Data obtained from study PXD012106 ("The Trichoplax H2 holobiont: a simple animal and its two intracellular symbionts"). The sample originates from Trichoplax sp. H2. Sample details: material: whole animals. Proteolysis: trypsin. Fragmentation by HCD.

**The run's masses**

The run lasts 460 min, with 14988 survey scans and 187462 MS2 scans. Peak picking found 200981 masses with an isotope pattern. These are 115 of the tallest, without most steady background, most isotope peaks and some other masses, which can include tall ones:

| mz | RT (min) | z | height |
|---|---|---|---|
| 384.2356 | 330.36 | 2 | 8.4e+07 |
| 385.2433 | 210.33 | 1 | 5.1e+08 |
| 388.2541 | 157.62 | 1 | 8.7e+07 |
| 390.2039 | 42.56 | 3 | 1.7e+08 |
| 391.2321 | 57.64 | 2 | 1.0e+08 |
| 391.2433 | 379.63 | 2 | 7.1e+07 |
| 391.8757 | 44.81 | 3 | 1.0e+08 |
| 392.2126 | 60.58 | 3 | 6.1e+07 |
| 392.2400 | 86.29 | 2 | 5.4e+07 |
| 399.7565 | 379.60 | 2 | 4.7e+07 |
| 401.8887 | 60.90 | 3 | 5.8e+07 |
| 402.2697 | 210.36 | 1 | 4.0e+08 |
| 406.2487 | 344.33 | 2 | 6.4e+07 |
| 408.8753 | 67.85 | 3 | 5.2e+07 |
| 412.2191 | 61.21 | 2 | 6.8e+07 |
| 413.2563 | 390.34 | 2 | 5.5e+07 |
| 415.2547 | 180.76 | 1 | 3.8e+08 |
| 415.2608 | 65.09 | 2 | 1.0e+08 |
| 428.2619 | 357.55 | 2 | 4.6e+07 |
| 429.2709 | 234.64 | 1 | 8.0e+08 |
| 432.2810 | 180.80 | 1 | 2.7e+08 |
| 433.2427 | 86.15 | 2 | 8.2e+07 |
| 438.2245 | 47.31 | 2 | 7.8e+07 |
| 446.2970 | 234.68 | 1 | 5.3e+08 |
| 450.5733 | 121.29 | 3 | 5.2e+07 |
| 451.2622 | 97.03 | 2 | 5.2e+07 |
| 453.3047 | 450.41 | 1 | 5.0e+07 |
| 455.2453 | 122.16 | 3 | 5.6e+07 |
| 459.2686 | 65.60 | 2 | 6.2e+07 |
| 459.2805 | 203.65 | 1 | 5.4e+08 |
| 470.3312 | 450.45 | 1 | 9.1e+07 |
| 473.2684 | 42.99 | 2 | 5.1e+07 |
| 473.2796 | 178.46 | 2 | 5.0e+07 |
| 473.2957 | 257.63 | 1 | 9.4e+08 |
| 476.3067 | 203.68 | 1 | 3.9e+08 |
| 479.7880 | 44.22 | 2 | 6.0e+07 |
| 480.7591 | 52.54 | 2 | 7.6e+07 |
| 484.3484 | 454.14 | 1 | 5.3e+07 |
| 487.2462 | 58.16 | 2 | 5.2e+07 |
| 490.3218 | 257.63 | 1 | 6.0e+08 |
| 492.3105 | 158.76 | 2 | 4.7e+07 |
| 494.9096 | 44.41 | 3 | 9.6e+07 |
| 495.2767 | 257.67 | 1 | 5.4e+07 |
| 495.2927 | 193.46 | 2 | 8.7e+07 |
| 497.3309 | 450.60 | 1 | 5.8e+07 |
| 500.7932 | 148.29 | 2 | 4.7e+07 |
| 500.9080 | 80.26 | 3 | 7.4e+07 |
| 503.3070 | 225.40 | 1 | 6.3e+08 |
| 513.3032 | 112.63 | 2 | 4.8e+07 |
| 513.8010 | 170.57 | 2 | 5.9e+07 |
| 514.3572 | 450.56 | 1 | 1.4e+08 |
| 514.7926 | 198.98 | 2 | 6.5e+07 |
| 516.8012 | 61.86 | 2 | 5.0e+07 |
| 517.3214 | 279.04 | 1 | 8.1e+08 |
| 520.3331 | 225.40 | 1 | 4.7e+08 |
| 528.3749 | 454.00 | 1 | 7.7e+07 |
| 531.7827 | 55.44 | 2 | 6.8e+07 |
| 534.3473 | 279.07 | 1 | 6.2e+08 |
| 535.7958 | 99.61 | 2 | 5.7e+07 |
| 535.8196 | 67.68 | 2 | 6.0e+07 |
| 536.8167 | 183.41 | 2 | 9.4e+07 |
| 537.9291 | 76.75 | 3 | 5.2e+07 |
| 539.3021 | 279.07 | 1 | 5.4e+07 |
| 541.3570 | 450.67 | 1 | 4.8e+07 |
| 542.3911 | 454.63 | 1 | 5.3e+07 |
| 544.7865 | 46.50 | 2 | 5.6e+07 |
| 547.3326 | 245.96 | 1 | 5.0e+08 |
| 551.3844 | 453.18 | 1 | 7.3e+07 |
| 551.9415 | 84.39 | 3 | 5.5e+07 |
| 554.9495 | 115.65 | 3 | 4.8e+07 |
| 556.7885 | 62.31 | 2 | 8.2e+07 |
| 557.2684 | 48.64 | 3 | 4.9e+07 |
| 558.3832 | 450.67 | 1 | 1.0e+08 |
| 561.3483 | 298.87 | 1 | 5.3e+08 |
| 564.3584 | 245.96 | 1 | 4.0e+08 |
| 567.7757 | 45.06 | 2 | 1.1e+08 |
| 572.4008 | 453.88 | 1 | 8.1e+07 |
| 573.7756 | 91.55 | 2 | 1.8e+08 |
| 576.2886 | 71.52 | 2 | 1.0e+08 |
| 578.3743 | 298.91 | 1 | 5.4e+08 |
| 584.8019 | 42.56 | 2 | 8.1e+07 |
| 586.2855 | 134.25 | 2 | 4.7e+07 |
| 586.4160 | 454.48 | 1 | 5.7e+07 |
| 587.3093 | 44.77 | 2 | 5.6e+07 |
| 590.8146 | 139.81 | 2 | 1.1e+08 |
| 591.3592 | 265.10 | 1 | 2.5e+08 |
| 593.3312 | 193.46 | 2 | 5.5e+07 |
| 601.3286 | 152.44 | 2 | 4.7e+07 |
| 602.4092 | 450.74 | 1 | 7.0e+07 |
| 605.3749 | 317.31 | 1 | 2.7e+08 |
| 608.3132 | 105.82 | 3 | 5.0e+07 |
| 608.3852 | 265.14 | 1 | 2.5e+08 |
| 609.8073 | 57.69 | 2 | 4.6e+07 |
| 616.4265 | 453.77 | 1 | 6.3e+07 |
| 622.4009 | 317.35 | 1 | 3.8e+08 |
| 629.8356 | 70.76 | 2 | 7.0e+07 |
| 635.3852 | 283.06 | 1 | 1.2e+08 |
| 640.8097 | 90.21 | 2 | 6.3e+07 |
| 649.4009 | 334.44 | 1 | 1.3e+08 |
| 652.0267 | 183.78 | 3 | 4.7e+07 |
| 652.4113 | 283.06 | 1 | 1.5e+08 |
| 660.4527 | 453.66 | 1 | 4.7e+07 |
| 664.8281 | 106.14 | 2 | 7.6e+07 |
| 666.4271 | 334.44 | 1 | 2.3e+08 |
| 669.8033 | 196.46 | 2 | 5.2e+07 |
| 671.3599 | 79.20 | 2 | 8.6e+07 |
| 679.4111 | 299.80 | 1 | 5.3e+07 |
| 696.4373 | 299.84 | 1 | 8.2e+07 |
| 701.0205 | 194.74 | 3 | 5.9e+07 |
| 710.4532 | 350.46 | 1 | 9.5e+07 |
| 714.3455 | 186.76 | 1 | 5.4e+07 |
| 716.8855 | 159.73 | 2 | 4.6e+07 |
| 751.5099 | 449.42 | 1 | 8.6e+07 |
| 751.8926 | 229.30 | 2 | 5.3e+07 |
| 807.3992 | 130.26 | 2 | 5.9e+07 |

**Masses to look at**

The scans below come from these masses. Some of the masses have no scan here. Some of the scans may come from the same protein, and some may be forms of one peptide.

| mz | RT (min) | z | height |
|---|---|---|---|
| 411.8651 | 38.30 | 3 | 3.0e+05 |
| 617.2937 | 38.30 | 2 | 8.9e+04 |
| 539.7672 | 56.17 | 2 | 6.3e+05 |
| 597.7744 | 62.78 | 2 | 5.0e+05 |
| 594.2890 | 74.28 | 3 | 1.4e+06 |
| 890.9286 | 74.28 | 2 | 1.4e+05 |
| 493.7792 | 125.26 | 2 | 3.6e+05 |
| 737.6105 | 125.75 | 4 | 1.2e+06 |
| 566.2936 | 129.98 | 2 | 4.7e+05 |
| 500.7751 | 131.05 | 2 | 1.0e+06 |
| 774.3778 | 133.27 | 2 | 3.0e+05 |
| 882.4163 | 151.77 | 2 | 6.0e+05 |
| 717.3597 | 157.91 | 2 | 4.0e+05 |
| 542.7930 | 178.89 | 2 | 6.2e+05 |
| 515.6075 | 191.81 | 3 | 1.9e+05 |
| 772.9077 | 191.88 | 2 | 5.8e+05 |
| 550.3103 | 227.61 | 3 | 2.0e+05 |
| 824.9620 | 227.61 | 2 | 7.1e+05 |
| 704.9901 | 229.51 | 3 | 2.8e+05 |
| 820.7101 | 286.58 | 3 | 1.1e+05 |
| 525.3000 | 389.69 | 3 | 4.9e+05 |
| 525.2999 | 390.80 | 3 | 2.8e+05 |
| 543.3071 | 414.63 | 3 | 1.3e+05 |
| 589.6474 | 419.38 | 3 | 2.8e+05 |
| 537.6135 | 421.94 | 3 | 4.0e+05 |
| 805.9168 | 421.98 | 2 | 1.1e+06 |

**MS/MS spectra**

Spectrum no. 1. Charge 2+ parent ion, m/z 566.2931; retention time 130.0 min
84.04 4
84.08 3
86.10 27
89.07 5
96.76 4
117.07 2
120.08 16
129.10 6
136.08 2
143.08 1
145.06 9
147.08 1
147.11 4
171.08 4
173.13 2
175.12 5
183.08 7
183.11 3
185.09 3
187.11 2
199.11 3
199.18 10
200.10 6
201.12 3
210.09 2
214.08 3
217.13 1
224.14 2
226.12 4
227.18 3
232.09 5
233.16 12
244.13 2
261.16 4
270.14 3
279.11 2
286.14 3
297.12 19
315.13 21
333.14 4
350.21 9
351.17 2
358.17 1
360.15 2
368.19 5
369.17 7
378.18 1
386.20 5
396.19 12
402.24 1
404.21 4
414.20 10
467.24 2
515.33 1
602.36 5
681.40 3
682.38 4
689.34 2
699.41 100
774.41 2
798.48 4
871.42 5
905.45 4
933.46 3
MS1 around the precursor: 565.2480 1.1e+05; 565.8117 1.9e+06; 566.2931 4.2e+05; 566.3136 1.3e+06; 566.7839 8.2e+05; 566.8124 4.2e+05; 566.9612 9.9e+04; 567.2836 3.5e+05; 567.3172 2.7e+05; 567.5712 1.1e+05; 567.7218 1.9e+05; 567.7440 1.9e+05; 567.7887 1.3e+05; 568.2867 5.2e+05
Candidate: FIDERLPNQ
Chance of being right: 80%
Source protein: palmitoyl-protein hydrolase (TRIADDRAFT_63333, B3S2C9, Trichoplax adhaerens), if the peptide is right
Fragment matches:
* 84.04 = E-18 immonium
* 86.10 = L/I immonium
* 120.08 = F immonium
* 147.08 = y(1)
* 233.16 = a(2)
* 261.16 = b(2)
* 358.17 = y(3)
* 774.41 = b(6)
* 871.42 = y(7)
Probably co-isolated: SGSTVPSILNR, 2+, precursor 565.81. Ions: b(2) 145.06, y(1) 175.12, b(3) 232.09, b(4) 333.14, y(3) 402.24, y(4) 515.33, y(5) 602.36, y(6) 699.41, y(7) 798.48

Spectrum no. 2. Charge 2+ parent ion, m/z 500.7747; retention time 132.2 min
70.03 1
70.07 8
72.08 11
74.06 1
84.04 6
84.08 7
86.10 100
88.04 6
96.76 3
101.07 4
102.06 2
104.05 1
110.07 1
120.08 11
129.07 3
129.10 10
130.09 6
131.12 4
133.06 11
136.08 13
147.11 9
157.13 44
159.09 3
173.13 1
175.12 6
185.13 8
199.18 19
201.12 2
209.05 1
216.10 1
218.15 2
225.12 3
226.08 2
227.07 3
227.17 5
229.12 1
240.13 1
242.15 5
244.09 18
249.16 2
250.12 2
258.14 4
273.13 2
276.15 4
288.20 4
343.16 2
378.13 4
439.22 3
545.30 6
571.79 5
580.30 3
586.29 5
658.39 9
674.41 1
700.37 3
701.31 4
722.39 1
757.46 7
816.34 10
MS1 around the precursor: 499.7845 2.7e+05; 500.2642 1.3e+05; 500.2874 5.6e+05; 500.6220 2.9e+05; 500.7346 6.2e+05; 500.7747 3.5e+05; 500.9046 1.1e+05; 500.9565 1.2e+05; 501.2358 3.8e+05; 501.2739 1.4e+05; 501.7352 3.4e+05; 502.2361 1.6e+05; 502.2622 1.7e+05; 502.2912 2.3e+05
Candidate: DQVLQELR
Chance of being right: 99%
Source protein: Mitochondrial import inner membrane translocase subunit (TRIADDRAFT_25370, B3RYB3, Trichoplax adhaerens)
Fragment matches:
* 72.08 = V immonium
* 84.04 = E-18 immonium
* 86.10 = L/I immonium
* 88.04 = a(1)
* 101.07 = Q immonium
* 102.06 = E immonium
* 175.12 = y(1)
* 216.10 = a(2)
* 226.08 = b(2)-18
* 227.07 = b(2)-17
* 242.15 = int. LQ
* 244.09 = b(2)
* 288.20 = y(2)
* 343.16 = b(3)
* 439.22 = b(4)-17
* 545.30 = y(4)
* 658.39 = y(5)
* 757.46 = y(6)

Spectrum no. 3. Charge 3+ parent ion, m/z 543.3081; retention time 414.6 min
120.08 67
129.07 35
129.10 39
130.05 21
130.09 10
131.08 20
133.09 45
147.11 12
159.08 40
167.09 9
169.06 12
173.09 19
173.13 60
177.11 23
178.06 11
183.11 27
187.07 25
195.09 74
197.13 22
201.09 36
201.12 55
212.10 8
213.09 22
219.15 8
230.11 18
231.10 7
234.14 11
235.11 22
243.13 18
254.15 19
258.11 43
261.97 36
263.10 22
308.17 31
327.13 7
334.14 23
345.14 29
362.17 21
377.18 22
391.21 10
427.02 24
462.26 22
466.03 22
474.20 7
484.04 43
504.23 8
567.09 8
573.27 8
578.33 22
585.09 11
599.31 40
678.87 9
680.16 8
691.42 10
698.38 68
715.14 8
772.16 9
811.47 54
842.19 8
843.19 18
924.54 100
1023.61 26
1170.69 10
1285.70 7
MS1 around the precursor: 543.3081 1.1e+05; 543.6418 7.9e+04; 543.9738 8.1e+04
Candidate: ISAADFVLIVHDLSK
Chance of being right: 99%
Source protein: TrmE-type G domain-containing protein (TRIADDRAFT_53723, B3RPZ6, Trichoplax adhaerens)
Fragment matches:
* 120.08 = F immonium
* 129.10 = y(1)-18
* 130.09 = y(1)-17
* 147.11 = y(1)
* 173.13 = a(2)
* 183.11 = b(2)-18
* 201.12 = b(2)
* 212.10 = int. SAA-18
* 230.11 = int. SAA
* 234.14 = y(2)
* 254.15 = b(3)-18
* 258.11 = int. AAD
* 334.14 = int. ADF
* 345.14 = int. SAAD
* 362.17 = int. DFV
* 462.26 = y(4)
* 599.31 = y(5)
* 678.87 = y(12)^2+
* 698.38 = y(6)
* 811.47 = y(7)
* 924.54 = y(8)
* 1023.61 = y(9)
* 1170.69 = y(10)
* 1285.70 = y(11)

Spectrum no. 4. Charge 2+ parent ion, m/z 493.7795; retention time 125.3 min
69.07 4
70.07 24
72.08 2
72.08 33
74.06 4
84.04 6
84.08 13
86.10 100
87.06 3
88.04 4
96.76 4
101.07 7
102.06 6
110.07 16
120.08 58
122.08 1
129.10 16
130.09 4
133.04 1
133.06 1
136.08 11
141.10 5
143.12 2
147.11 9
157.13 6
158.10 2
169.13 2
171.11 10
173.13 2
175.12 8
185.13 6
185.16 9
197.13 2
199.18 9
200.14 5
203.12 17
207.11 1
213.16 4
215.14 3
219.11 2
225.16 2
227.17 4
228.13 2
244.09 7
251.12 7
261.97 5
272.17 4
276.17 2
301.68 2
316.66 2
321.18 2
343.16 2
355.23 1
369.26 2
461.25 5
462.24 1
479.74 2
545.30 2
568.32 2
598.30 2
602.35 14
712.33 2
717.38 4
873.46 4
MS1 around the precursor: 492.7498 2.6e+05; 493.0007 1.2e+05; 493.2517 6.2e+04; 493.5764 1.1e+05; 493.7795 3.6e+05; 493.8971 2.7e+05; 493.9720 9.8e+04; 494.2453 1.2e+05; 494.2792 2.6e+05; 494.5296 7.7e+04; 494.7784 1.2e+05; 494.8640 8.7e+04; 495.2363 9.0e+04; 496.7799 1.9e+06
Candidate: IGVDPLASSK
Chance of being right: 99%
Source protein: Vacuolar-sorting protein SNF8 (TRIADDRAFT_37300, B3RR27, Trichoplax adhaerens)
Fragment matches:
* 70.07 = P immonium
* 72.08 = V immonium
* 84.08 = K-17 immonium
* 86.10 = L/I immonium
* 88.04 = D immonium
* 129.10 = y(1)-18
* 130.09 = y(1)-17
* 143.12 = a(2)
* 147.11 = y(1)
* 157.13 = int. LA-28
* 171.11 = b(2)
* 185.13 = int. LA
* 301.68 = y(6)^2+
* 321.18 = y(3)
* 602.35 = y(6)
* 717.38 = y(7)
* 873.46 = y(9)

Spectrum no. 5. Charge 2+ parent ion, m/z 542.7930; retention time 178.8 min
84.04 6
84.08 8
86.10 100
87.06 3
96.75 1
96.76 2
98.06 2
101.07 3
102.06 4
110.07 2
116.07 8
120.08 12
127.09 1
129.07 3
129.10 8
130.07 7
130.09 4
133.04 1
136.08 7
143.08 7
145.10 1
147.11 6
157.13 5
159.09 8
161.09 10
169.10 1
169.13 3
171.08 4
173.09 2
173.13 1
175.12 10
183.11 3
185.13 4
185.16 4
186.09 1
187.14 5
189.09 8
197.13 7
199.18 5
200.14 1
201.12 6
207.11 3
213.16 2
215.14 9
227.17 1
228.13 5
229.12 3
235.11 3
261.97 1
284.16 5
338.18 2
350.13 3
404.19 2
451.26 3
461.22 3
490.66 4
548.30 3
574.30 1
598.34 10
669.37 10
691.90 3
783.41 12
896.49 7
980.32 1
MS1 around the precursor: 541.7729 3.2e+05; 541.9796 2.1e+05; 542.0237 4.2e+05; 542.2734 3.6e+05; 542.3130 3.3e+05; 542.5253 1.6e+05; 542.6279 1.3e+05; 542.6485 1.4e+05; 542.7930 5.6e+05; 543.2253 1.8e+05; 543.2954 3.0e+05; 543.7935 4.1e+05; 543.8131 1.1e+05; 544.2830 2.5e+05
Candidate: STLNAFLYR
Chance of being right: 99%
Source protein: AAA+ ATPase domain-containing protein (TRIADDRAFT_26755, B3RZM6, Trichoplax adhaerens)
Fragment matches:
* 86.10 = L/I immonium
* 87.06 = N immonium
* 120.08 = F immonium
* 136.08 = Y immonium
* 161.09 = a(2)
* 171.08 = b(2)-18
* 175.12 = y(1)
* 186.09 = int. NA
* 187.14 = int. TL-28
* 189.09 = b(2)
* 197.13 = int. TL-18
* 200.14 = int. LN-28
* 215.14 = int. TL
* 228.13 = int. LN
* 284.16 = b(3)-18
* 338.18 = y(2)
* 451.26 = y(3)
* 598.34 = y(4)
* 669.37 = y(5)
* 783.41 = y(6)
* 896.49 = y(7)

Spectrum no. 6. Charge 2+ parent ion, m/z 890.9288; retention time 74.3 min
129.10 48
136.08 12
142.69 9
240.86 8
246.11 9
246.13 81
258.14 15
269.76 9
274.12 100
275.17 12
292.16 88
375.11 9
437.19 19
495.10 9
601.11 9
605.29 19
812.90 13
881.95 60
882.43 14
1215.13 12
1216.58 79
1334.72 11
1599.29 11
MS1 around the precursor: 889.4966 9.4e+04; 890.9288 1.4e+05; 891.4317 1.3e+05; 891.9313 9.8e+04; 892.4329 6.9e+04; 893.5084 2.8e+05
Candidate: C[Carbamidomethyl]IYKPGTQLDNSEQK
Chance of being right: 90%
Source protein: Mitochondrial import inner membrane translocase subunit (TRIADDRAFT_25370, B3RYB3, Trichoplax adhaerens)
Fragment matches:
* 129.10 = y(1)-18
* 136.08 = Y immonium
* 246.13 = a(2)
* 258.14 = y(2)-17
* 274.12 = b(2)
* 275.17 = y(2)
* 292.16 = int. YK
* 437.19 = b(3)
* 605.29 = y(5)
* 1216.58 = y(11)

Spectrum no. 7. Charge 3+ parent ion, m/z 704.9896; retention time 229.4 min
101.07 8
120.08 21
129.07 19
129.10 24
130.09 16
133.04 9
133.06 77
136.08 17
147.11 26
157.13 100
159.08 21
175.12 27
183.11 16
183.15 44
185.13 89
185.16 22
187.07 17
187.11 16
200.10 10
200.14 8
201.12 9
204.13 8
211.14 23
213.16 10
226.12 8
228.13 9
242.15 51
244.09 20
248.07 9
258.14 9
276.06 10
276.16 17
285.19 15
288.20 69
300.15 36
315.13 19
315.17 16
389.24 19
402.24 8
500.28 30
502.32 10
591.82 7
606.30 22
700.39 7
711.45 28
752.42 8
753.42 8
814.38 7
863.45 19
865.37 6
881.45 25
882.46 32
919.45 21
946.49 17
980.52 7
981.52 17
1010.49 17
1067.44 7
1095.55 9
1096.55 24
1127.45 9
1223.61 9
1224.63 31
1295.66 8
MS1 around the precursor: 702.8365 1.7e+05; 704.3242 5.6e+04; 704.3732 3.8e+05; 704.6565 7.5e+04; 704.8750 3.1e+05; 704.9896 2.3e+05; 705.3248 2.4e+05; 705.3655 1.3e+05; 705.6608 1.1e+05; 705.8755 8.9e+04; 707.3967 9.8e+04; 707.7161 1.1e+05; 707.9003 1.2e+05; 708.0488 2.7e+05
Candidate: DC[Carbamidomethyl]PIFQGHGDC[Carbamidomethyl]DPLVNLR
Chance of being right: 85%
Source protein: palmitoyl-protein hydrolase (TRIADDRAFT_63333, B3S2C9, Trichoplax adhaerens)
Fragment matches:
* 101.07 = Q immonium
* 120.08 = F immonium
* 133.04 = C(cam) immonium
* 175.12 = y(1)
* 248.07 = a(2)
* 276.06 = b(2)
* 288.20 = y(2)
* 402.24 = y(3)
* 711.45 = y(6)
* 814.38 = y(14)^2+
* 919.45 = y(16)^2+
* 1127.45 = b(10)
Probably co-isolated: IAGADVESYLLEK, 2+, precursor 704.37. Ions: y(1) 147.11, b(2) 185.13, b(3) 242.15, y(2) 276.16, y(3) 389.24, y(4) 502.32, y(6) 752.42, y(7) 881.45, y(8) 980.52, y(9) 1095.55, y(11) 1223.61

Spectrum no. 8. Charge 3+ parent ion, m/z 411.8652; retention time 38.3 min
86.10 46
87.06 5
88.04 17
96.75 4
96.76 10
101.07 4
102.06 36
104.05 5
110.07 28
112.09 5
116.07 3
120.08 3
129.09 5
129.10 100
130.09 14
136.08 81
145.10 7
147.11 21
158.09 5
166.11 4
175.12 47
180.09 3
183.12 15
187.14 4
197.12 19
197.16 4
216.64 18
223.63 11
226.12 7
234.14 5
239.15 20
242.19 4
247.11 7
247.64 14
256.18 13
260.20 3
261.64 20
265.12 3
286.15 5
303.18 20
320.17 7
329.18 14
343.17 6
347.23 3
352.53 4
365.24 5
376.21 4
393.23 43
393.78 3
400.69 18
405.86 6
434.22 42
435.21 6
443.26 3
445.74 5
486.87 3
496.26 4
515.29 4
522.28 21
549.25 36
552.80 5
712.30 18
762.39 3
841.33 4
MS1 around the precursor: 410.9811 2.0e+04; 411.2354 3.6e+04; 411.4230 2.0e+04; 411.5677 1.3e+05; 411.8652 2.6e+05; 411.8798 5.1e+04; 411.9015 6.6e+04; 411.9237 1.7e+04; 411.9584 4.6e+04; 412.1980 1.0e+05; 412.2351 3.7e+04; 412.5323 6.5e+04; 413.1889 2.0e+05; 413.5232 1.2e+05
Candidate: VRHEYDMQR
Chance of being right: 99%
Source protein: AAA+ ATPase domain-containing protein (TRIADDRAFT_26755, B3RZM6, Trichoplax adhaerens)
Fragment matches:
* 88.04 = D immonium
* 101.07 = Q immonium
* 102.06 = E immonium
* 104.05 = M immonium
* 110.07 = H immonium
* 112.09 = R-17 immonium
* 120.08 = b(2)-17^2+
* 136.08 = Y immonium
* 158.09 = y(1)-17
* 175.12 = y(1)
* 197.12 = b(3)^2+
* 239.15 = b(2)-17
* 256.18 = b(2)
* 261.64 = b(4)^2+
* 286.15 = y(2)-17
* 303.18 = y(2)
* 343.17 = b(5)^2+
* 365.24 = a(3)
* 376.21 = b(3)-17
* 393.23 = b(3)
* 400.69 = b(6)^2+
* 405.86 = prec-18^3+
* 434.22 = y(3)
* 522.28 = b(4)
* 549.25 = y(4)
* 712.30 = y(5)

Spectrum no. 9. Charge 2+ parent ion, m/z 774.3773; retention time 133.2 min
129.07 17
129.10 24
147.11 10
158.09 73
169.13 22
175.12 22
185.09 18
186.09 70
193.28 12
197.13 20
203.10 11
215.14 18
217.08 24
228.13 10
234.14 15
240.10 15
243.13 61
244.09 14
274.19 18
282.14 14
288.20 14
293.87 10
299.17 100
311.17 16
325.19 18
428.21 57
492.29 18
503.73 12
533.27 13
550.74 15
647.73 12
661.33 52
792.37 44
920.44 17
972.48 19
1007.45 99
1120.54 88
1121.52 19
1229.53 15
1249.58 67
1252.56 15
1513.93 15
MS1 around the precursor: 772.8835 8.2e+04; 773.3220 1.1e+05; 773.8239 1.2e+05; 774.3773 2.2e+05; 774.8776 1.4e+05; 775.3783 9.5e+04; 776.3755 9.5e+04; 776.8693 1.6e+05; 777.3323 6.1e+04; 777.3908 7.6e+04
Candidate: NALELSQMQEQTR
Chance of being right: 99%
Source protein: AAA+ ATPase domain-containing protein (TRIADDRAFT_26755, B3RZM6, Trichoplax adhaerens)
Fragment matches:
* 158.09 = a(2)
* 175.12 = y(1)
* 186.09 = b(2)
* 215.14 = int. LE-28
* 243.13 = int. LE
* 282.14 = b(3)-17
* 299.17 = b(3)
* 428.21 = b(4)
* 533.27 = y(4)
* 661.33 = y(5)
* 792.37 = y(6)
* 1007.45 = y(8)
* 1120.54 = y(9)
* 1249.58 = y(10)

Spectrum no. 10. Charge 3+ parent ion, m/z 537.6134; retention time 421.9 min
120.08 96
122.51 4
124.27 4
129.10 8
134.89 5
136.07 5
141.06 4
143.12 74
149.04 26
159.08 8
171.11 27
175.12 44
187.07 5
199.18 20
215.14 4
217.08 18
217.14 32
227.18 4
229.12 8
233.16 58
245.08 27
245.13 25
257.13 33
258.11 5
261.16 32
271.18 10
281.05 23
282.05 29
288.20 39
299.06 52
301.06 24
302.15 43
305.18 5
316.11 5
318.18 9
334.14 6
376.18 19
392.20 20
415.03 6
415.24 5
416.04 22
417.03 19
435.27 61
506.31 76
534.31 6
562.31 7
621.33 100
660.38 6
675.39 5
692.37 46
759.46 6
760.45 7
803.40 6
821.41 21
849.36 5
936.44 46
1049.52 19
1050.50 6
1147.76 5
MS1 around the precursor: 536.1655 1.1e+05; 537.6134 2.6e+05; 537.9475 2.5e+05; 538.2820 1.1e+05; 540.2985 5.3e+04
Candidate: GLMLFIDEADAFLR
Chance of being right: 99%
Source protein: AAA+ ATPase domain-containing protein (TRIADDRAFT_26755, B3RZM6, Trichoplax adhaerens)
Fragment matches:
* 120.08 = F immonium
* 143.12 = a(2)
* 159.08 = int. AD-28
* 171.11 = b(2)
* 175.12 = y(1)
* 187.07 = int. AD
* 217.08 = int. DE-28
* 217.14 = int. LM-28
* 229.12 = int. ID
* 233.16 = int. LF-28
* 245.08 = int. DE
* 245.13 = int. LM
* 258.11 = int. ADA
* 261.16 = int. LF
* 271.18 = y(2)-17
* 288.20 = y(2)
* 302.15 = b(3)
* 316.11 = int. DEA
* 334.14 = int. DAF
* 376.18 = int. FID
* 392.20 = int. MLF
* 415.24 = b(4)
* 435.27 = y(3)
* 506.31 = y(4)
* 534.31 = a(5)
* 562.31 = b(5)
* 621.33 = y(5)
* 675.39 = b(6)
* 692.37 = y(6)
* 803.40 = y(7)-18
* 821.41 = y(7)
* 936.44 = y(8)
* 1049.52 = y(9)

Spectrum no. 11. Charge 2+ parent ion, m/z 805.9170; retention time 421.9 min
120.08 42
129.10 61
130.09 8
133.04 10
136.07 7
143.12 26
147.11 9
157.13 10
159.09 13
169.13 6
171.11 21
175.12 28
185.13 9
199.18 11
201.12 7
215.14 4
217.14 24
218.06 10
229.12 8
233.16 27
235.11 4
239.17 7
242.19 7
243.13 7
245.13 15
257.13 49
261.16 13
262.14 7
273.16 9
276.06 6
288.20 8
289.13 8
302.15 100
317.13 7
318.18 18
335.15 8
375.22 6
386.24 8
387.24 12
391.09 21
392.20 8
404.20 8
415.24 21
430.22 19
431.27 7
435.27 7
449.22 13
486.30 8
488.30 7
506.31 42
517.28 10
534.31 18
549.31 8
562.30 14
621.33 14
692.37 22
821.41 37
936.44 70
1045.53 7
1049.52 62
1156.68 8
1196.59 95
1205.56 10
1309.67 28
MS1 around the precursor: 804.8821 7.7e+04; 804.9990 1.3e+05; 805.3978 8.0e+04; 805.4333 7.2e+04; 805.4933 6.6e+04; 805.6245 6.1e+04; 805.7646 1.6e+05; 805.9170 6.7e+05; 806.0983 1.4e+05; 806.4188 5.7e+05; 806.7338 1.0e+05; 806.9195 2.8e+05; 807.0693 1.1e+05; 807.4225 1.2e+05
Same neutral mass as scan 10, in a different charge state and at about the same time. Shared peaks include that scan's y(2), y(3), y(4), y(5), y(6), y(7), y(8) and y(9).
Candidate: GLMLFIDEADAFLR
Chance of being right: 99%
Source protein: AAA+ ATPase domain-containing protein (TRIADDRAFT_26755, B3RZM6, Trichoplax adhaerens)
Fragment matches:
* 120.08 = F immonium
* 143.12 = a(2)
* 171.11 = b(2)
* 175.12 = y(1)
* 201.12 = int. ID-28
* 217.14 = int. LM-28
* 229.12 = int. ID
* 233.16 = int. LF-28
* 245.13 = int. LM
* 261.16 = int. LF
* 288.20 = y(2)
* 302.15 = b(3)
* 387.24 = a(4)
* 392.20 = int. MLF
* 415.24 = b(4)
* 435.27 = y(3)
* 506.31 = y(4)
* 534.31 = a(5)
* 562.30 = b(5)
* 621.33 = y(5)
* 692.37 = y(6)
* 821.41 = y(7)
* 936.44 = y(8)
* 1049.52 = y(9)
* 1196.59 = y(10)
* 1309.67 = y(11)
Probably co-isolated: LKIEKELQDIC[Carbamidomethyl]DDVLDLLDK, 3+, precursor 805.76. Ions: y(1) 147.11, b(2) 242.19, y(2) 262.14, y(3) 375.22, y(4) 488.30, y(9) 1045.53, y(10) 1205.56

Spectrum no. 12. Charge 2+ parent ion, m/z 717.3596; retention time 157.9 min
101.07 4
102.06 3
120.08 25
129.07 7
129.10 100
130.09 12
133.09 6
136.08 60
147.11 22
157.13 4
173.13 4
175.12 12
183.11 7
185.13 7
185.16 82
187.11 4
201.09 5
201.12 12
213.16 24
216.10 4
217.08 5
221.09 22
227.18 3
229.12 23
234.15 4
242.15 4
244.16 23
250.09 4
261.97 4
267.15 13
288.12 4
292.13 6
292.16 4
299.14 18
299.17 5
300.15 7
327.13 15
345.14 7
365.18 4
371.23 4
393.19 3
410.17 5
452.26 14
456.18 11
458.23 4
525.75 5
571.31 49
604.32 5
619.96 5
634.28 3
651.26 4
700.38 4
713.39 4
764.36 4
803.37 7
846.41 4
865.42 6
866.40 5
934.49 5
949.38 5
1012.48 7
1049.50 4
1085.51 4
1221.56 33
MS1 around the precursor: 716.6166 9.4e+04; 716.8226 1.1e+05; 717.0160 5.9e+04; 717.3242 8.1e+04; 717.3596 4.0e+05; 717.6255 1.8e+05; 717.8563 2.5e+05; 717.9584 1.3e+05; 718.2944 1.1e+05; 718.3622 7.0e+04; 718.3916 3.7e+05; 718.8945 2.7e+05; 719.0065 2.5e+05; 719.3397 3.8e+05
Candidate: IVGDDSYIPTEPK
Chance of being right: 99%
Source protein: Glutamine-dependent NAD(+) synthetase (TRIADDRAFT_54321, B3RRQ0, Trichoplax adhaerens)
Fragment matches:
* 102.06 = E immonium
* 129.10 = y(1)-18
* 130.09 = y(1)-17
* 136.08 = Y immonium
* 147.11 = y(1)
* 185.16 = a(2)
* 213.16 = b(2)
* 244.16 = y(2)
* 571.31 = y(5)
* 934.49 = y(8)
* 1221.56 = y(11)

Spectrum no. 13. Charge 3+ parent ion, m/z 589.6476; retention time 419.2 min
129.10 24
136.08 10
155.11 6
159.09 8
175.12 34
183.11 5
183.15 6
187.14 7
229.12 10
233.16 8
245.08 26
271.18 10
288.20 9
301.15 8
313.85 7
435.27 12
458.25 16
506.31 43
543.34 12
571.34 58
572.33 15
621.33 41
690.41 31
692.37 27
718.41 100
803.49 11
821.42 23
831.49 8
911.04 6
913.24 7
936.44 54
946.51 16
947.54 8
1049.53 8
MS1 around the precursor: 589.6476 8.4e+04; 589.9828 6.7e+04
Against scan 11, the neutral mass is about 156.10 Da heavier. Shared peaks include scan 11's y(2), y(3), y(4), y(5), y(6), y(7), y(8) and y(9). Shifted by that mass: scan 11's b(3) to 458.25 (b(4) here), b(4) to 571.34 (b(5) here), b(5) to 718.41 (b(6) here).
Candidate: RGLMLFIDEADAFLR
Chance of being right: 99%
Source protein: AAA+ ATPase domain-containing protein (TRIADDRAFT_26755, B3RZM6, Trichoplax adhaerens)
Fragment matches:
* 175.12 = y(1)
* 229.12 = int. ID
* 245.08 = int. DE
* 271.18 = y(2)-17
* 288.20 = y(2)
* 435.27 = y(3)
* 458.25 = b(4)
* 506.31 = y(4)
* 543.34 = a(5)
* 571.34 = b(5)
* 621.33 = y(5)
* 690.41 = a(6)
* 692.37 = y(6)
* 718.41 = b(6)
* 803.49 = a(7)
* 821.42 = y(7)
* 831.49 = b(7)
* 936.44 = y(8)
* 946.51 = b(8)
* 1049.53 = y(9)

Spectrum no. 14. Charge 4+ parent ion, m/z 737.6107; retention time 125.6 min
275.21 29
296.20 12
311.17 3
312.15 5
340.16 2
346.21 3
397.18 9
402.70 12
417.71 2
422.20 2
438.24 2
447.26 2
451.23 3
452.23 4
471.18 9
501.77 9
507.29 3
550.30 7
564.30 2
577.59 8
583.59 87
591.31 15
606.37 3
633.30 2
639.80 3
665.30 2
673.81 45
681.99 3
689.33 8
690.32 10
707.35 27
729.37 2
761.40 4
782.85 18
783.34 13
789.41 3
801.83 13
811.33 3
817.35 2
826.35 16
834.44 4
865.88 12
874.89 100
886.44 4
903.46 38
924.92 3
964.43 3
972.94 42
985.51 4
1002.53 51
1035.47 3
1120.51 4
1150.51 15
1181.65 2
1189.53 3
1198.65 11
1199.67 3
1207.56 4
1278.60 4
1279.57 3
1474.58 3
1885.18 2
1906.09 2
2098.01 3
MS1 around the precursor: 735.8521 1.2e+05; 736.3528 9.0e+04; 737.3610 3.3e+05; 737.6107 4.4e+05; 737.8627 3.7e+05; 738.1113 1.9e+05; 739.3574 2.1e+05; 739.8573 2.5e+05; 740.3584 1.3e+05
Candidate: GPNQPGGVPVVPVPSGGGDASGGGDKDGSGDKK via the M+1 peak
Chance of being right: 90%
Source protein: AAA+ ATPase domain-containing protein (TRIADDRAFT_26755, B3RZM6, Trichoplax adhaerens)
Fragment matches:
* 275.21 = y(2)
* 296.20 = int. VPV
* 311.17 = int. PGGV
* 340.16 = int. PNQ
* 397.18 = b(4)
* 417.71 = y(8)^2+
* 447.26 = y(4)
* 471.18 = int. PSGGGD
* 507.29 = int. PGGVPV
* 583.59 = y(20)^3+
* 591.31 = y(6)
* 639.80 = y(14)^2+
* 681.99 = y(23)^3+
* 689.33 = b(8)-18
* 690.32 = b(8)-17
* 707.35 = b(8)
* 782.85 = y(18)^2+
* 817.35 = y(19)-18^2+
* 826.35 = y(19)^2+
* 834.44 = y(8)
* 865.88 = y(20)-18^2+
* 874.89 = y(20)^2+
* 886.44 = b(10)-17
* 903.46 = b(10)
* 964.43 = y(22)-17^2+
* 972.94 = y(22)^2+
* 985.51 = b(11)-17
* 1002.53 = b(11)
* 1120.51 = y(12)
* 1181.65 = b(13)-17
* 1189.53 = y(13)-18
* 1198.65 = b(13)
* 1207.56 = y(13)
* 1278.60 = y(14)

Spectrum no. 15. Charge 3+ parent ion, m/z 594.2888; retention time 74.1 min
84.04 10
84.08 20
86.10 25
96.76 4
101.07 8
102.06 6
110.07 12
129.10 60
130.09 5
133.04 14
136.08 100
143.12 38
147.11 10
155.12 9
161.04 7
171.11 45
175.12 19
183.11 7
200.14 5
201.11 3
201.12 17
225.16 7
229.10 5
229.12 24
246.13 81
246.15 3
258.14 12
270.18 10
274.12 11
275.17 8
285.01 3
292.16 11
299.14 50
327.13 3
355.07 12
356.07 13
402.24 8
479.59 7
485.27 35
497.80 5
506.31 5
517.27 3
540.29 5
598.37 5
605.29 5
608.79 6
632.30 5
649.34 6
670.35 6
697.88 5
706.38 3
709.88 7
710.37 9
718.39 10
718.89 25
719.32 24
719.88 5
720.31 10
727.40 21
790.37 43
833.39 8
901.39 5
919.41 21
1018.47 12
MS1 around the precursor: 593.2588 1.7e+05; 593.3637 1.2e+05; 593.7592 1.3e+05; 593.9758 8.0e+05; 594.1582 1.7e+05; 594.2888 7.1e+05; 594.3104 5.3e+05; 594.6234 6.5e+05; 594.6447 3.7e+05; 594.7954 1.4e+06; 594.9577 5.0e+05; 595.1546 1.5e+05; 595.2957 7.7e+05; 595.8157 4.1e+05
The same neutral mass as scan 6, at another charge and at about the same time. The peaks in common include scan 6's b(2), y(2) and y(5).
Candidate: C[Carbamidomethyl]IYKPGTQLDNSEQK
Chance of being right: 98%
Source protein: Mitochondrial import inner membrane translocase subunit (TRIADDRAFT_25370, B3RYB3, Trichoplax adhaerens)
Fragment matches:
* 84.04 = E-18 immonium
* 84.08 = K-17 immonium
* 86.10 = L/I immonium
* 101.07 = Q immonium
* 102.06 = E immonium
* 129.10 = y(1)-18
* 130.09 = y(1)-17
* 133.04 = a(1)
* 136.08 = Y immonium
* 147.11 = y(1)
* 246.13 = y(4)^2+
* 258.14 = y(2)-17
* 274.12 = b(2)
* 275.17 = y(2)
* 605.29 = y(5)
* 608.79 = y(11)^2+
* 720.31 = y(6)
* 833.39 = y(7)
Probably co-isolated: AVVEASDDNIR, 2+, precursor 594.80. Ions: b(2) 171.11, y(1) 175.12, b(3) 270.18, y(3) 402.24, y(4) 517.27, y(5) 632.30, y(7) 790.37, b(9) 901.39, y(8) 919.41, y(9) 1018.47

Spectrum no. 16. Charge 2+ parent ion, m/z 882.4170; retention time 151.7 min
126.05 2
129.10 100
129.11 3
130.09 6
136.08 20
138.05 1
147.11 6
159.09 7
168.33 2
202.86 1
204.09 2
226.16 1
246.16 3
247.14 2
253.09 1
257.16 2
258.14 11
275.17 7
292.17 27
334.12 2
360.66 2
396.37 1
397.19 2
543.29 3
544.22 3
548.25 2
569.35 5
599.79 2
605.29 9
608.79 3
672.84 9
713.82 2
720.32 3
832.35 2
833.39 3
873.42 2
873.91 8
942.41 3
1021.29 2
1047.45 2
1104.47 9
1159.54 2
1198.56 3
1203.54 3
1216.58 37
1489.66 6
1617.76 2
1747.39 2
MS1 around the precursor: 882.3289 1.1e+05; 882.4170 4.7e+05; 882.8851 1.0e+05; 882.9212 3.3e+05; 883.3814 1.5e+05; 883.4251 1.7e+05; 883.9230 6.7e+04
Compared with scan 6, the neutral mass is about 17.02 Da lighter. Shared peaks include that scan's y(2), y(5) and y(11).
Candidate: C[Pyro-carbamidomethyl]IYKPGTQLDNSEQK
Chance of being right: 70%
Source protein: Mitochondrial import inner membrane translocase subunit (TRIADDRAFT_25370, B3RYB3, Trichoplax adhaerens), if the peptide is right
Fragment matches:
* 129.10 = y(1)-18
* 130.09 = y(1)-17
* 136.08 = Y immonium
* 147.11 = y(1)
* 257.16 = y(2)-18
* 258.14 = y(2)-17
* 275.17 = y(2)
* 292.17 = int. YK
* 548.25 = b(4)
* 599.79 = y(11)-18^2+
* 605.29 = y(5)
* 608.79 = y(11)^2+
* 672.84 = y(12)^2+
* 720.32 = y(6)
* 833.39 = y(7)
* 873.42 = prec-18^2+
* 873.91 = prec-17^2+
* 1159.54 = b(10)
* 1198.56 = y(11)-18
* 1216.58 = y(11)
* 1489.66 = b(13)

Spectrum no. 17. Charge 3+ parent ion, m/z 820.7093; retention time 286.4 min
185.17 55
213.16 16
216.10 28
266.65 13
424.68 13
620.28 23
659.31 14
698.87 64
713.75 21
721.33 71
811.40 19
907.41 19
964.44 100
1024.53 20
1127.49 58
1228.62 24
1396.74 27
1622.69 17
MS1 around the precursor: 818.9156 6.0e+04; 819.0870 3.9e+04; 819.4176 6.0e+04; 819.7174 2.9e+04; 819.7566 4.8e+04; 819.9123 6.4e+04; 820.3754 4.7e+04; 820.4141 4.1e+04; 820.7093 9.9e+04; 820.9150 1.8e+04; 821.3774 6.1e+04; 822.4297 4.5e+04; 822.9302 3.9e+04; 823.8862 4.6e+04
Candidate: not identified

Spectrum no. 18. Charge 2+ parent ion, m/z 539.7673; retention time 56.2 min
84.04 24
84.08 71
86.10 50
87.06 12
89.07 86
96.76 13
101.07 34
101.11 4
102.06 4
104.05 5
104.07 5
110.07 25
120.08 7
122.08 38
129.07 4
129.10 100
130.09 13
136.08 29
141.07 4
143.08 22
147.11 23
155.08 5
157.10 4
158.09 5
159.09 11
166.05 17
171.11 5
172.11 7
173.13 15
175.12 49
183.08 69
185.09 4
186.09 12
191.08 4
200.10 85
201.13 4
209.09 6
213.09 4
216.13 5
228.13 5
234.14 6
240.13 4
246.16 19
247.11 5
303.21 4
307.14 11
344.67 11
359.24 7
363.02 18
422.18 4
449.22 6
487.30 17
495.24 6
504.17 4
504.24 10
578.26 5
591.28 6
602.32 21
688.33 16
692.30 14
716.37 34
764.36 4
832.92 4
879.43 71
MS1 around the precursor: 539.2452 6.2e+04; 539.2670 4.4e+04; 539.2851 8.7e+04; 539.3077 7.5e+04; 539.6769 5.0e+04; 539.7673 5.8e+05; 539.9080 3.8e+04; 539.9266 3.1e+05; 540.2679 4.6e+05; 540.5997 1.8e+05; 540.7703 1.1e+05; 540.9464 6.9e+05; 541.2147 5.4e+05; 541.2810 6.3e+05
Candidate: AQYNDQLAR
Chance of being right: 99%
Source protein: AAA+ ATPase domain-containing protein (TRIADDRAFT_26755, B3RZM6, Trichoplax adhaerens)
Fragment matches:
* 84.04 = Q-17 immonium
* 86.10 = L/I immonium
* 87.06 = N immonium
* 101.07 = Q immonium
* 136.08 = Y immonium
* 158.09 = y(1)-17
* 172.11 = a(2)
* 175.12 = y(1)
* 183.08 = b(2)-17
* 200.10 = b(2)
* 246.16 = y(2)
* 359.24 = y(3)
* 487.30 = y(4)
* 495.24 = y(8)-18^2+
* 504.24 = y(8)^2+
* 602.32 = y(5)
* 716.37 = y(6)
* 879.43 = y(7)

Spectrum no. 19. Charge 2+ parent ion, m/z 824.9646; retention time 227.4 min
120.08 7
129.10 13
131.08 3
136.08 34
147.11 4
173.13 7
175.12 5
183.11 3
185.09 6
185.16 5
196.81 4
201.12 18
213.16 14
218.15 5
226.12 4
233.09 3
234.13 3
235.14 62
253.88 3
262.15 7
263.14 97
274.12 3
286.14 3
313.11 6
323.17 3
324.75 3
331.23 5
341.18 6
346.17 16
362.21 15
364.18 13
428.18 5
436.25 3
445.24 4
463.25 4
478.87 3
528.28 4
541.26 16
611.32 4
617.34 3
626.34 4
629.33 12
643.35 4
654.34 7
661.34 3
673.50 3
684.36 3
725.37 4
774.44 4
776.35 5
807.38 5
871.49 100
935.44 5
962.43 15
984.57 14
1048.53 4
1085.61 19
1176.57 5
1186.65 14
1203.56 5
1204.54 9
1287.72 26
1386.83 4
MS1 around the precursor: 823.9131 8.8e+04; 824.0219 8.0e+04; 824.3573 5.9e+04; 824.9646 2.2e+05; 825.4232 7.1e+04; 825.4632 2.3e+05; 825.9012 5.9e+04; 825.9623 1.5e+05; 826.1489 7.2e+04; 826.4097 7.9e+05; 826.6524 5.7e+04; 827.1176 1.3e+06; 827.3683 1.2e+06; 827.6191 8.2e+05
Candidate: VYVTTTLPSENILAK
Chance of being right: 99%
Source protein: Copper transport protein ATOX1 (TRIADDRAFT_30441, B3S6Y9, Trichoplax adhaerens)
Fragment matches:
* 129.10 = y(1)-18
* 136.08 = Y immonium
* 147.11 = y(1)
* 185.09 = int. PS
* 201.12 = y(2)-17
* 218.15 = y(2)
* 235.14 = a(2)
* 263.14 = b(2)
* 331.23 = y(3)
* 346.17 = int. YVT-18
* 362.21 = b(3)
* 364.18 = int. YVT
* 428.18 = int. PSEN
* 436.25 = y(8)^2+
* 445.24 = b(4)-18
* 463.25 = b(4)
* 541.26 = int. PSENI
* 654.34 = int. PSENIL
* 774.44 = y(7)
* 871.49 = y(8)
* 984.57 = y(9)
* 1085.61 = y(10)
* 1186.65 = y(11)
* 1287.72 = y(12)

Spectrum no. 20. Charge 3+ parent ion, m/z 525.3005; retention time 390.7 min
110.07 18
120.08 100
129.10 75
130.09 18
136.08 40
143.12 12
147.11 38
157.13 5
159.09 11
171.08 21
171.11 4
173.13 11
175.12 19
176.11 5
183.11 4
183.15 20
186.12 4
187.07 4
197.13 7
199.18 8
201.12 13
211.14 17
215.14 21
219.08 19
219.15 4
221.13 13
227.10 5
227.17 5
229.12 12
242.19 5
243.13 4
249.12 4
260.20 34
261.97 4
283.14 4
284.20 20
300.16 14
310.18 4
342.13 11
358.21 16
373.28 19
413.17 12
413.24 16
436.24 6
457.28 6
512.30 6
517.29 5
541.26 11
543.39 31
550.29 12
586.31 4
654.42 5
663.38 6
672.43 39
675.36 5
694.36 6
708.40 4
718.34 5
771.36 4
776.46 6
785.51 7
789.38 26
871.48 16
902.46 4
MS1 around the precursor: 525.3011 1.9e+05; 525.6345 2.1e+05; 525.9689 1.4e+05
Candidate: FTKPEDALEGIILK
Chance of being right: 99%
Source protein: AAA+ ATPase domain-containing protein (TRIADDRAFT_26755, B3RZM6, Trichoplax adhaerens)
Fragment matches:
* 120.08 = F immonium
* 129.10 = y(1)-18
* 130.09 = y(1)-17
* 147.11 = y(1)
* 221.13 = a(2)
* 242.19 = y(2)-18
* 249.12 = b(2)
* 260.20 = y(2)
* 284.20 = int. GII
* 300.16 = int. DAL
* 342.13 = int. PED
* 373.28 = y(3)
* 413.17 = int. PEDA
* 413.24 = int. LEGI
* 543.39 = y(5)
* 654.42 = y(6)-18
* 663.38 = y(12)^2+
* 672.43 = y(6)
* 718.34 = b(6)
* 771.36 = b(7)-18
* 785.51 = y(7)
* 789.38 = b(7)
* 902.46 = b(8)

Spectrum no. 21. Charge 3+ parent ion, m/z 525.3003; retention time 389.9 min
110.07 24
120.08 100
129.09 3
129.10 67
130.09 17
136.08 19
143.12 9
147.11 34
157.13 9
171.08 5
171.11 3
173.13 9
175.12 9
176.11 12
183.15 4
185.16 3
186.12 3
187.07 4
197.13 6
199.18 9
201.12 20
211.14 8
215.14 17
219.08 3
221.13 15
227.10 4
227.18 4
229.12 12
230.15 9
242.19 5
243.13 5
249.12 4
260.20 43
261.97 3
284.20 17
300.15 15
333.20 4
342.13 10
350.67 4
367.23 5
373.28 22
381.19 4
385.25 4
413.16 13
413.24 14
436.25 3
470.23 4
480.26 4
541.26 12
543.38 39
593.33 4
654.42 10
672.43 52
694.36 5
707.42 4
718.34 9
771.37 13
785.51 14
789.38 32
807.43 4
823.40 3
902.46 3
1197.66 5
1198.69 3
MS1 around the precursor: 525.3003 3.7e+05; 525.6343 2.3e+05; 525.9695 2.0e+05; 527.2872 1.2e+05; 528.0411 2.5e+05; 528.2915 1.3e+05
Same precursor as scan 20. Recurring here: scan 20's b(7), b(8), y(1), y(2), y(3), y(5), y(6) and y(7).
Candidate: FTKPEDALEGIILK
Chance of being right: 99%
Source protein: AAA+ ATPase domain-containing protein (TRIADDRAFT_26755, B3RZM6, Trichoplax adhaerens)
Fragment matches:
* 120.08 = F immonium
* 129.10 = y(1)-18
* 130.09 = y(1)-17
* 143.12 = int. GI-28
* 147.11 = y(1)
* 171.11 = int. GI
* 187.07 = int. DA
* 199.18 = int. II-28
* 215.14 = int. LE-28
* 221.13 = a(2)
* 227.10 = int. PE
* 227.18 = int. II
* 230.15 = int. TK
* 242.19 = y(2)-18
* 243.13 = int. LE
* 249.12 = b(2)
* 260.20 = y(2)
* 284.20 = int. GII
* 300.15 = int. DAL
* 342.13 = int. PED
* 350.67 = b(6)-18^2+
* 373.28 = y(3)
* 413.16 = int. PEDA
* 413.24 = int. LEGI
* 543.38 = y(5)
* 654.42 = y(6)-18
* 672.43 = y(6)
* 718.34 = b(6)
* 771.37 = b(7)-18
* 785.51 = y(7)
* 789.38 = b(7)
* 902.46 = b(8)
* 1197.66 = y(11)

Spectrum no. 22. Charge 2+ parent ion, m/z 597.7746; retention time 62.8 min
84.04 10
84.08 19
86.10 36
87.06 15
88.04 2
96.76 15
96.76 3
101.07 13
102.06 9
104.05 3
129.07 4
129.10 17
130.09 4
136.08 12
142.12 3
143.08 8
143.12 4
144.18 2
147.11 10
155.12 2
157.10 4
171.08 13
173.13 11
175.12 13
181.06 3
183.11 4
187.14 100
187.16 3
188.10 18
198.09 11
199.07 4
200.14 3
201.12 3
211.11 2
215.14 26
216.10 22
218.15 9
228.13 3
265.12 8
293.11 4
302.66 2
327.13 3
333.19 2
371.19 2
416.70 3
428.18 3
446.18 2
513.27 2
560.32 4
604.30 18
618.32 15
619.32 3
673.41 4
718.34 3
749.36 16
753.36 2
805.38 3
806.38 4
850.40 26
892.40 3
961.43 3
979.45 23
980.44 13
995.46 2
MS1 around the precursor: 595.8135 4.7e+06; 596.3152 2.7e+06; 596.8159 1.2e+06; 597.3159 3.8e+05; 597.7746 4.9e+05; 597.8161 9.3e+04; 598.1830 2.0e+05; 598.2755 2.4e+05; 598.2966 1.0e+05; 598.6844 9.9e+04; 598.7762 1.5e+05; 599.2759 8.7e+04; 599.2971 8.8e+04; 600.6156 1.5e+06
Candidate: NTETMSENLR
Chance of being right: 99%
Source protein: AAA+ ATPase domain-containing protein (TRIADDRAFT_26755, B3RZM6, Trichoplax adhaerens)
Fragment matches:
* 84.04 = E-18 immonium
* 86.10 = L/I immonium
* 87.06 = a(1)
* 102.06 = E immonium
* 104.05 = M immonium
* 175.12 = y(1)
* 188.10 = a(2)
* 198.09 = b(2)-18
* 199.07 = b(2)-17
* 216.10 = b(2)
* 327.13 = b(3)-18
* 416.70 = y(7)-18^2+
* 428.18 = b(4)-18
* 446.18 = b(4)
* 618.32 = y(5)
* 749.36 = y(6)
* 850.40 = y(7)
* 961.43 = y(8)-18
* 979.45 = y(8)

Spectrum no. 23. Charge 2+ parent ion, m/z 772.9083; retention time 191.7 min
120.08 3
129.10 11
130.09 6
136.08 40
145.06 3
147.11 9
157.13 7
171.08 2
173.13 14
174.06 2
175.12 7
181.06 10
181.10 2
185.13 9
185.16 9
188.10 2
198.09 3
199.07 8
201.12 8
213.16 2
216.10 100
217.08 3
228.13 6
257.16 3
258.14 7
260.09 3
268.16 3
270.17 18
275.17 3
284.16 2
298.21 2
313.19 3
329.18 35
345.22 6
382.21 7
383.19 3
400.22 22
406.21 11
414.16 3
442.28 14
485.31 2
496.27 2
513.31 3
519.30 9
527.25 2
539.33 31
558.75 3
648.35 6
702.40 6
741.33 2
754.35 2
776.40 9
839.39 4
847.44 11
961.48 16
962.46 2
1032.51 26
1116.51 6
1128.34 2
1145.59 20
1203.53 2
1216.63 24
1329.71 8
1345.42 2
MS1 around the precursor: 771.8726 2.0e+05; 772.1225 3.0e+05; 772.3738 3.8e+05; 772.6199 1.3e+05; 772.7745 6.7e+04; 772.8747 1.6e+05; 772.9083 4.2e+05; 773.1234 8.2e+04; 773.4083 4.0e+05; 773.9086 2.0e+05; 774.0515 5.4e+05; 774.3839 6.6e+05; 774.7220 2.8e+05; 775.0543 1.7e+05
Candidate: SQIALANAQELMQK
Chance of being right: 99%
Source protein: Mitochondrial import inner membrane translocase subunit (TRIADDRAFT_25370, B3RYB3, Trichoplax adhaerens)
Fragment matches:
* 129.10 = y(1)-18
* 130.09 = y(1)-17
* 147.11 = y(1)
* 157.13 = int. IA-28
* 185.13 = int. IA
* 188.10 = a(2)
* 198.09 = b(2)-18
* 199.07 = b(2)-17
* 216.10 = b(2)
* 257.16 = y(2)-18
* 258.14 = y(2)-17
* 275.17 = y(2)
* 298.21 = int. IAL
* 313.19 = int. QIA
* 329.18 = b(3)
* 382.21 = b(4)-18
* 383.19 = b(4)-17
* 400.22 = b(4)
* 406.21 = y(3)
* 485.31 = a(5)
* 513.31 = b(5)
* 519.30 = y(4)
* 648.35 = y(5)
* 776.40 = y(6)
* 847.44 = y(7)
* 961.48 = y(8)
* 1032.51 = y(9)
* 1145.59 = y(10)
* 1216.63 = y(11)
* 1329.71 = y(12)

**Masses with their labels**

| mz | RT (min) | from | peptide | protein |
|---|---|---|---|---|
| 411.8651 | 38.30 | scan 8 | VRHEYDMQR | AAA+ ATPase domain-containing protein (B3RZM6) |
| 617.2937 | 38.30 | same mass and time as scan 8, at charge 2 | VRHEYDMQR | AAA+ ATPase domain-containing protein (B3RZM6) |
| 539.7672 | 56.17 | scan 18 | AQYNDQLAR | AAA+ ATPase domain-containing protein (B3RZM6) |
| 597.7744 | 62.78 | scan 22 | NTETMSENLR | AAA+ ATPase domain-containing protein (B3RZM6) |
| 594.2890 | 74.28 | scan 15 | C[Carbamidomethyl]IYKPGTQLDNSEQK | Mitochondrial import inner membrane translocase subunit (B3RYB3) |
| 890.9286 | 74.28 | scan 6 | C[Carbamidomethyl]IYKPGTQLDNSEQK | Mitochondrial import inner membrane translocase subunit (B3RYB3) |
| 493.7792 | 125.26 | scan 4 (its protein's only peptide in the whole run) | IGVDPLASSK | Vacuolar-sorting protein SNF8 (B3RR27) (rests on one peptide) |
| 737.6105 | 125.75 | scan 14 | GPNQPGGVPVVPVPSGGGDASGGGDKDGSGDKK via the M+1 peak | AAA+ ATPase domain-containing protein (B3RZM6) |
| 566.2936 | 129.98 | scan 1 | FIDERLPNQ (uncertain) | palmitoyl-protein hydrolase (B3S2C9), if the peptide is right |
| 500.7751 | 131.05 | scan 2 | DQVLQELR | Mitochondrial import inner membrane translocase subunit (B3RYB3) |
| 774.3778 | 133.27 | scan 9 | NALELSQMQEQTR | AAA+ ATPase domain-containing protein (B3RZM6) |
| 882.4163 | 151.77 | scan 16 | C[Pyro-carbamidomethyl]IYKPGTQLDNSEQK (uncertain) | Mitochondrial import inner membrane translocase subunit (B3RYB3), if the peptide is right |
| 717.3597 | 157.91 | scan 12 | IVGDDSYIPTEPK | Glutamine-dependent NAD(+) synthetase (B3RRQ0) |
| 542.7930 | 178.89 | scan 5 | STLNAFLYR | AAA+ ATPase domain-containing protein (B3RZM6) |
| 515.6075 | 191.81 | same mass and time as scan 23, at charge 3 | SQIALANAQELMQK | Mitochondrial import inner membrane translocase subunit (B3RYB3) |
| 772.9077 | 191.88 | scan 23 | SQIALANAQELMQK | Mitochondrial import inner membrane translocase subunit (B3RYB3) |
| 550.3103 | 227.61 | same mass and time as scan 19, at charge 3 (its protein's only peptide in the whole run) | VYVTTTLPSENILAK | Copper transport protein ATOX1 (B3S6Y9) (rests on one peptide) |
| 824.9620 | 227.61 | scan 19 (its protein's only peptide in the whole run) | VYVTTTLPSENILAK | Copper transport protein ATOX1 (B3S6Y9) (rests on one peptide) |
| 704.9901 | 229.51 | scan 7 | DC[Carbamidomethyl]PIFQGHGDC[Carbamidomethyl]DPLVNLR | palmitoyl-protein hydrolase (B3S2C9) |
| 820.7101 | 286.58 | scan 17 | not assigned | - |
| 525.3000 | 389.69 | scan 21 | FTKPEDALEGIILK | AAA+ ATPase domain-containing protein (B3RZM6) |
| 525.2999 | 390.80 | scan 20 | FTKPEDALEGIILK | AAA+ ATPase domain-containing protein (B3RZM6) |
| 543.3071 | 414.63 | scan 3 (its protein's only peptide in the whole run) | ISAADFVLIVHDLSK | TrmE-type G domain-containing protein (B3RPZ6) (rests on one peptide) |
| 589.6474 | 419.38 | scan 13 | RGLMLFIDEADAFLR | AAA+ ATPase domain-containing protein (B3RZM6) |
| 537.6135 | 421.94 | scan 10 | GLMLFIDEADAFLR | AAA+ ATPase domain-containing protein (B3RZM6) |
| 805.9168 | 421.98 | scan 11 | GLMLFIDEADAFLR | AAA+ ATPase domain-containing protein (B3RZM6) |

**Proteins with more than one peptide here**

- Scans 2, 6, 15 and 23: 3 peptides of Mitochondrial import inner membrane translocase subunit (TRIADDRAFT_25370, B3RYB3, Trichoplax adhaerens). These scans cover residues 7-28 and 37-51 of its 85 residues. Scan 16 may belong here too.
- Scans 5, 8, 9, 10, 11, 13, 14, 18, 20, 21 and 22: 9 peptides of AAA+ ATPase domain-containing protein (TRIADDRAFT_26755, B3RZM6, Trichoplax adhaerens). These scans cover residues 10-42, 69-81, 126-134, 176-184, 305-318, 401-415 and 418-436 of its 574 residues.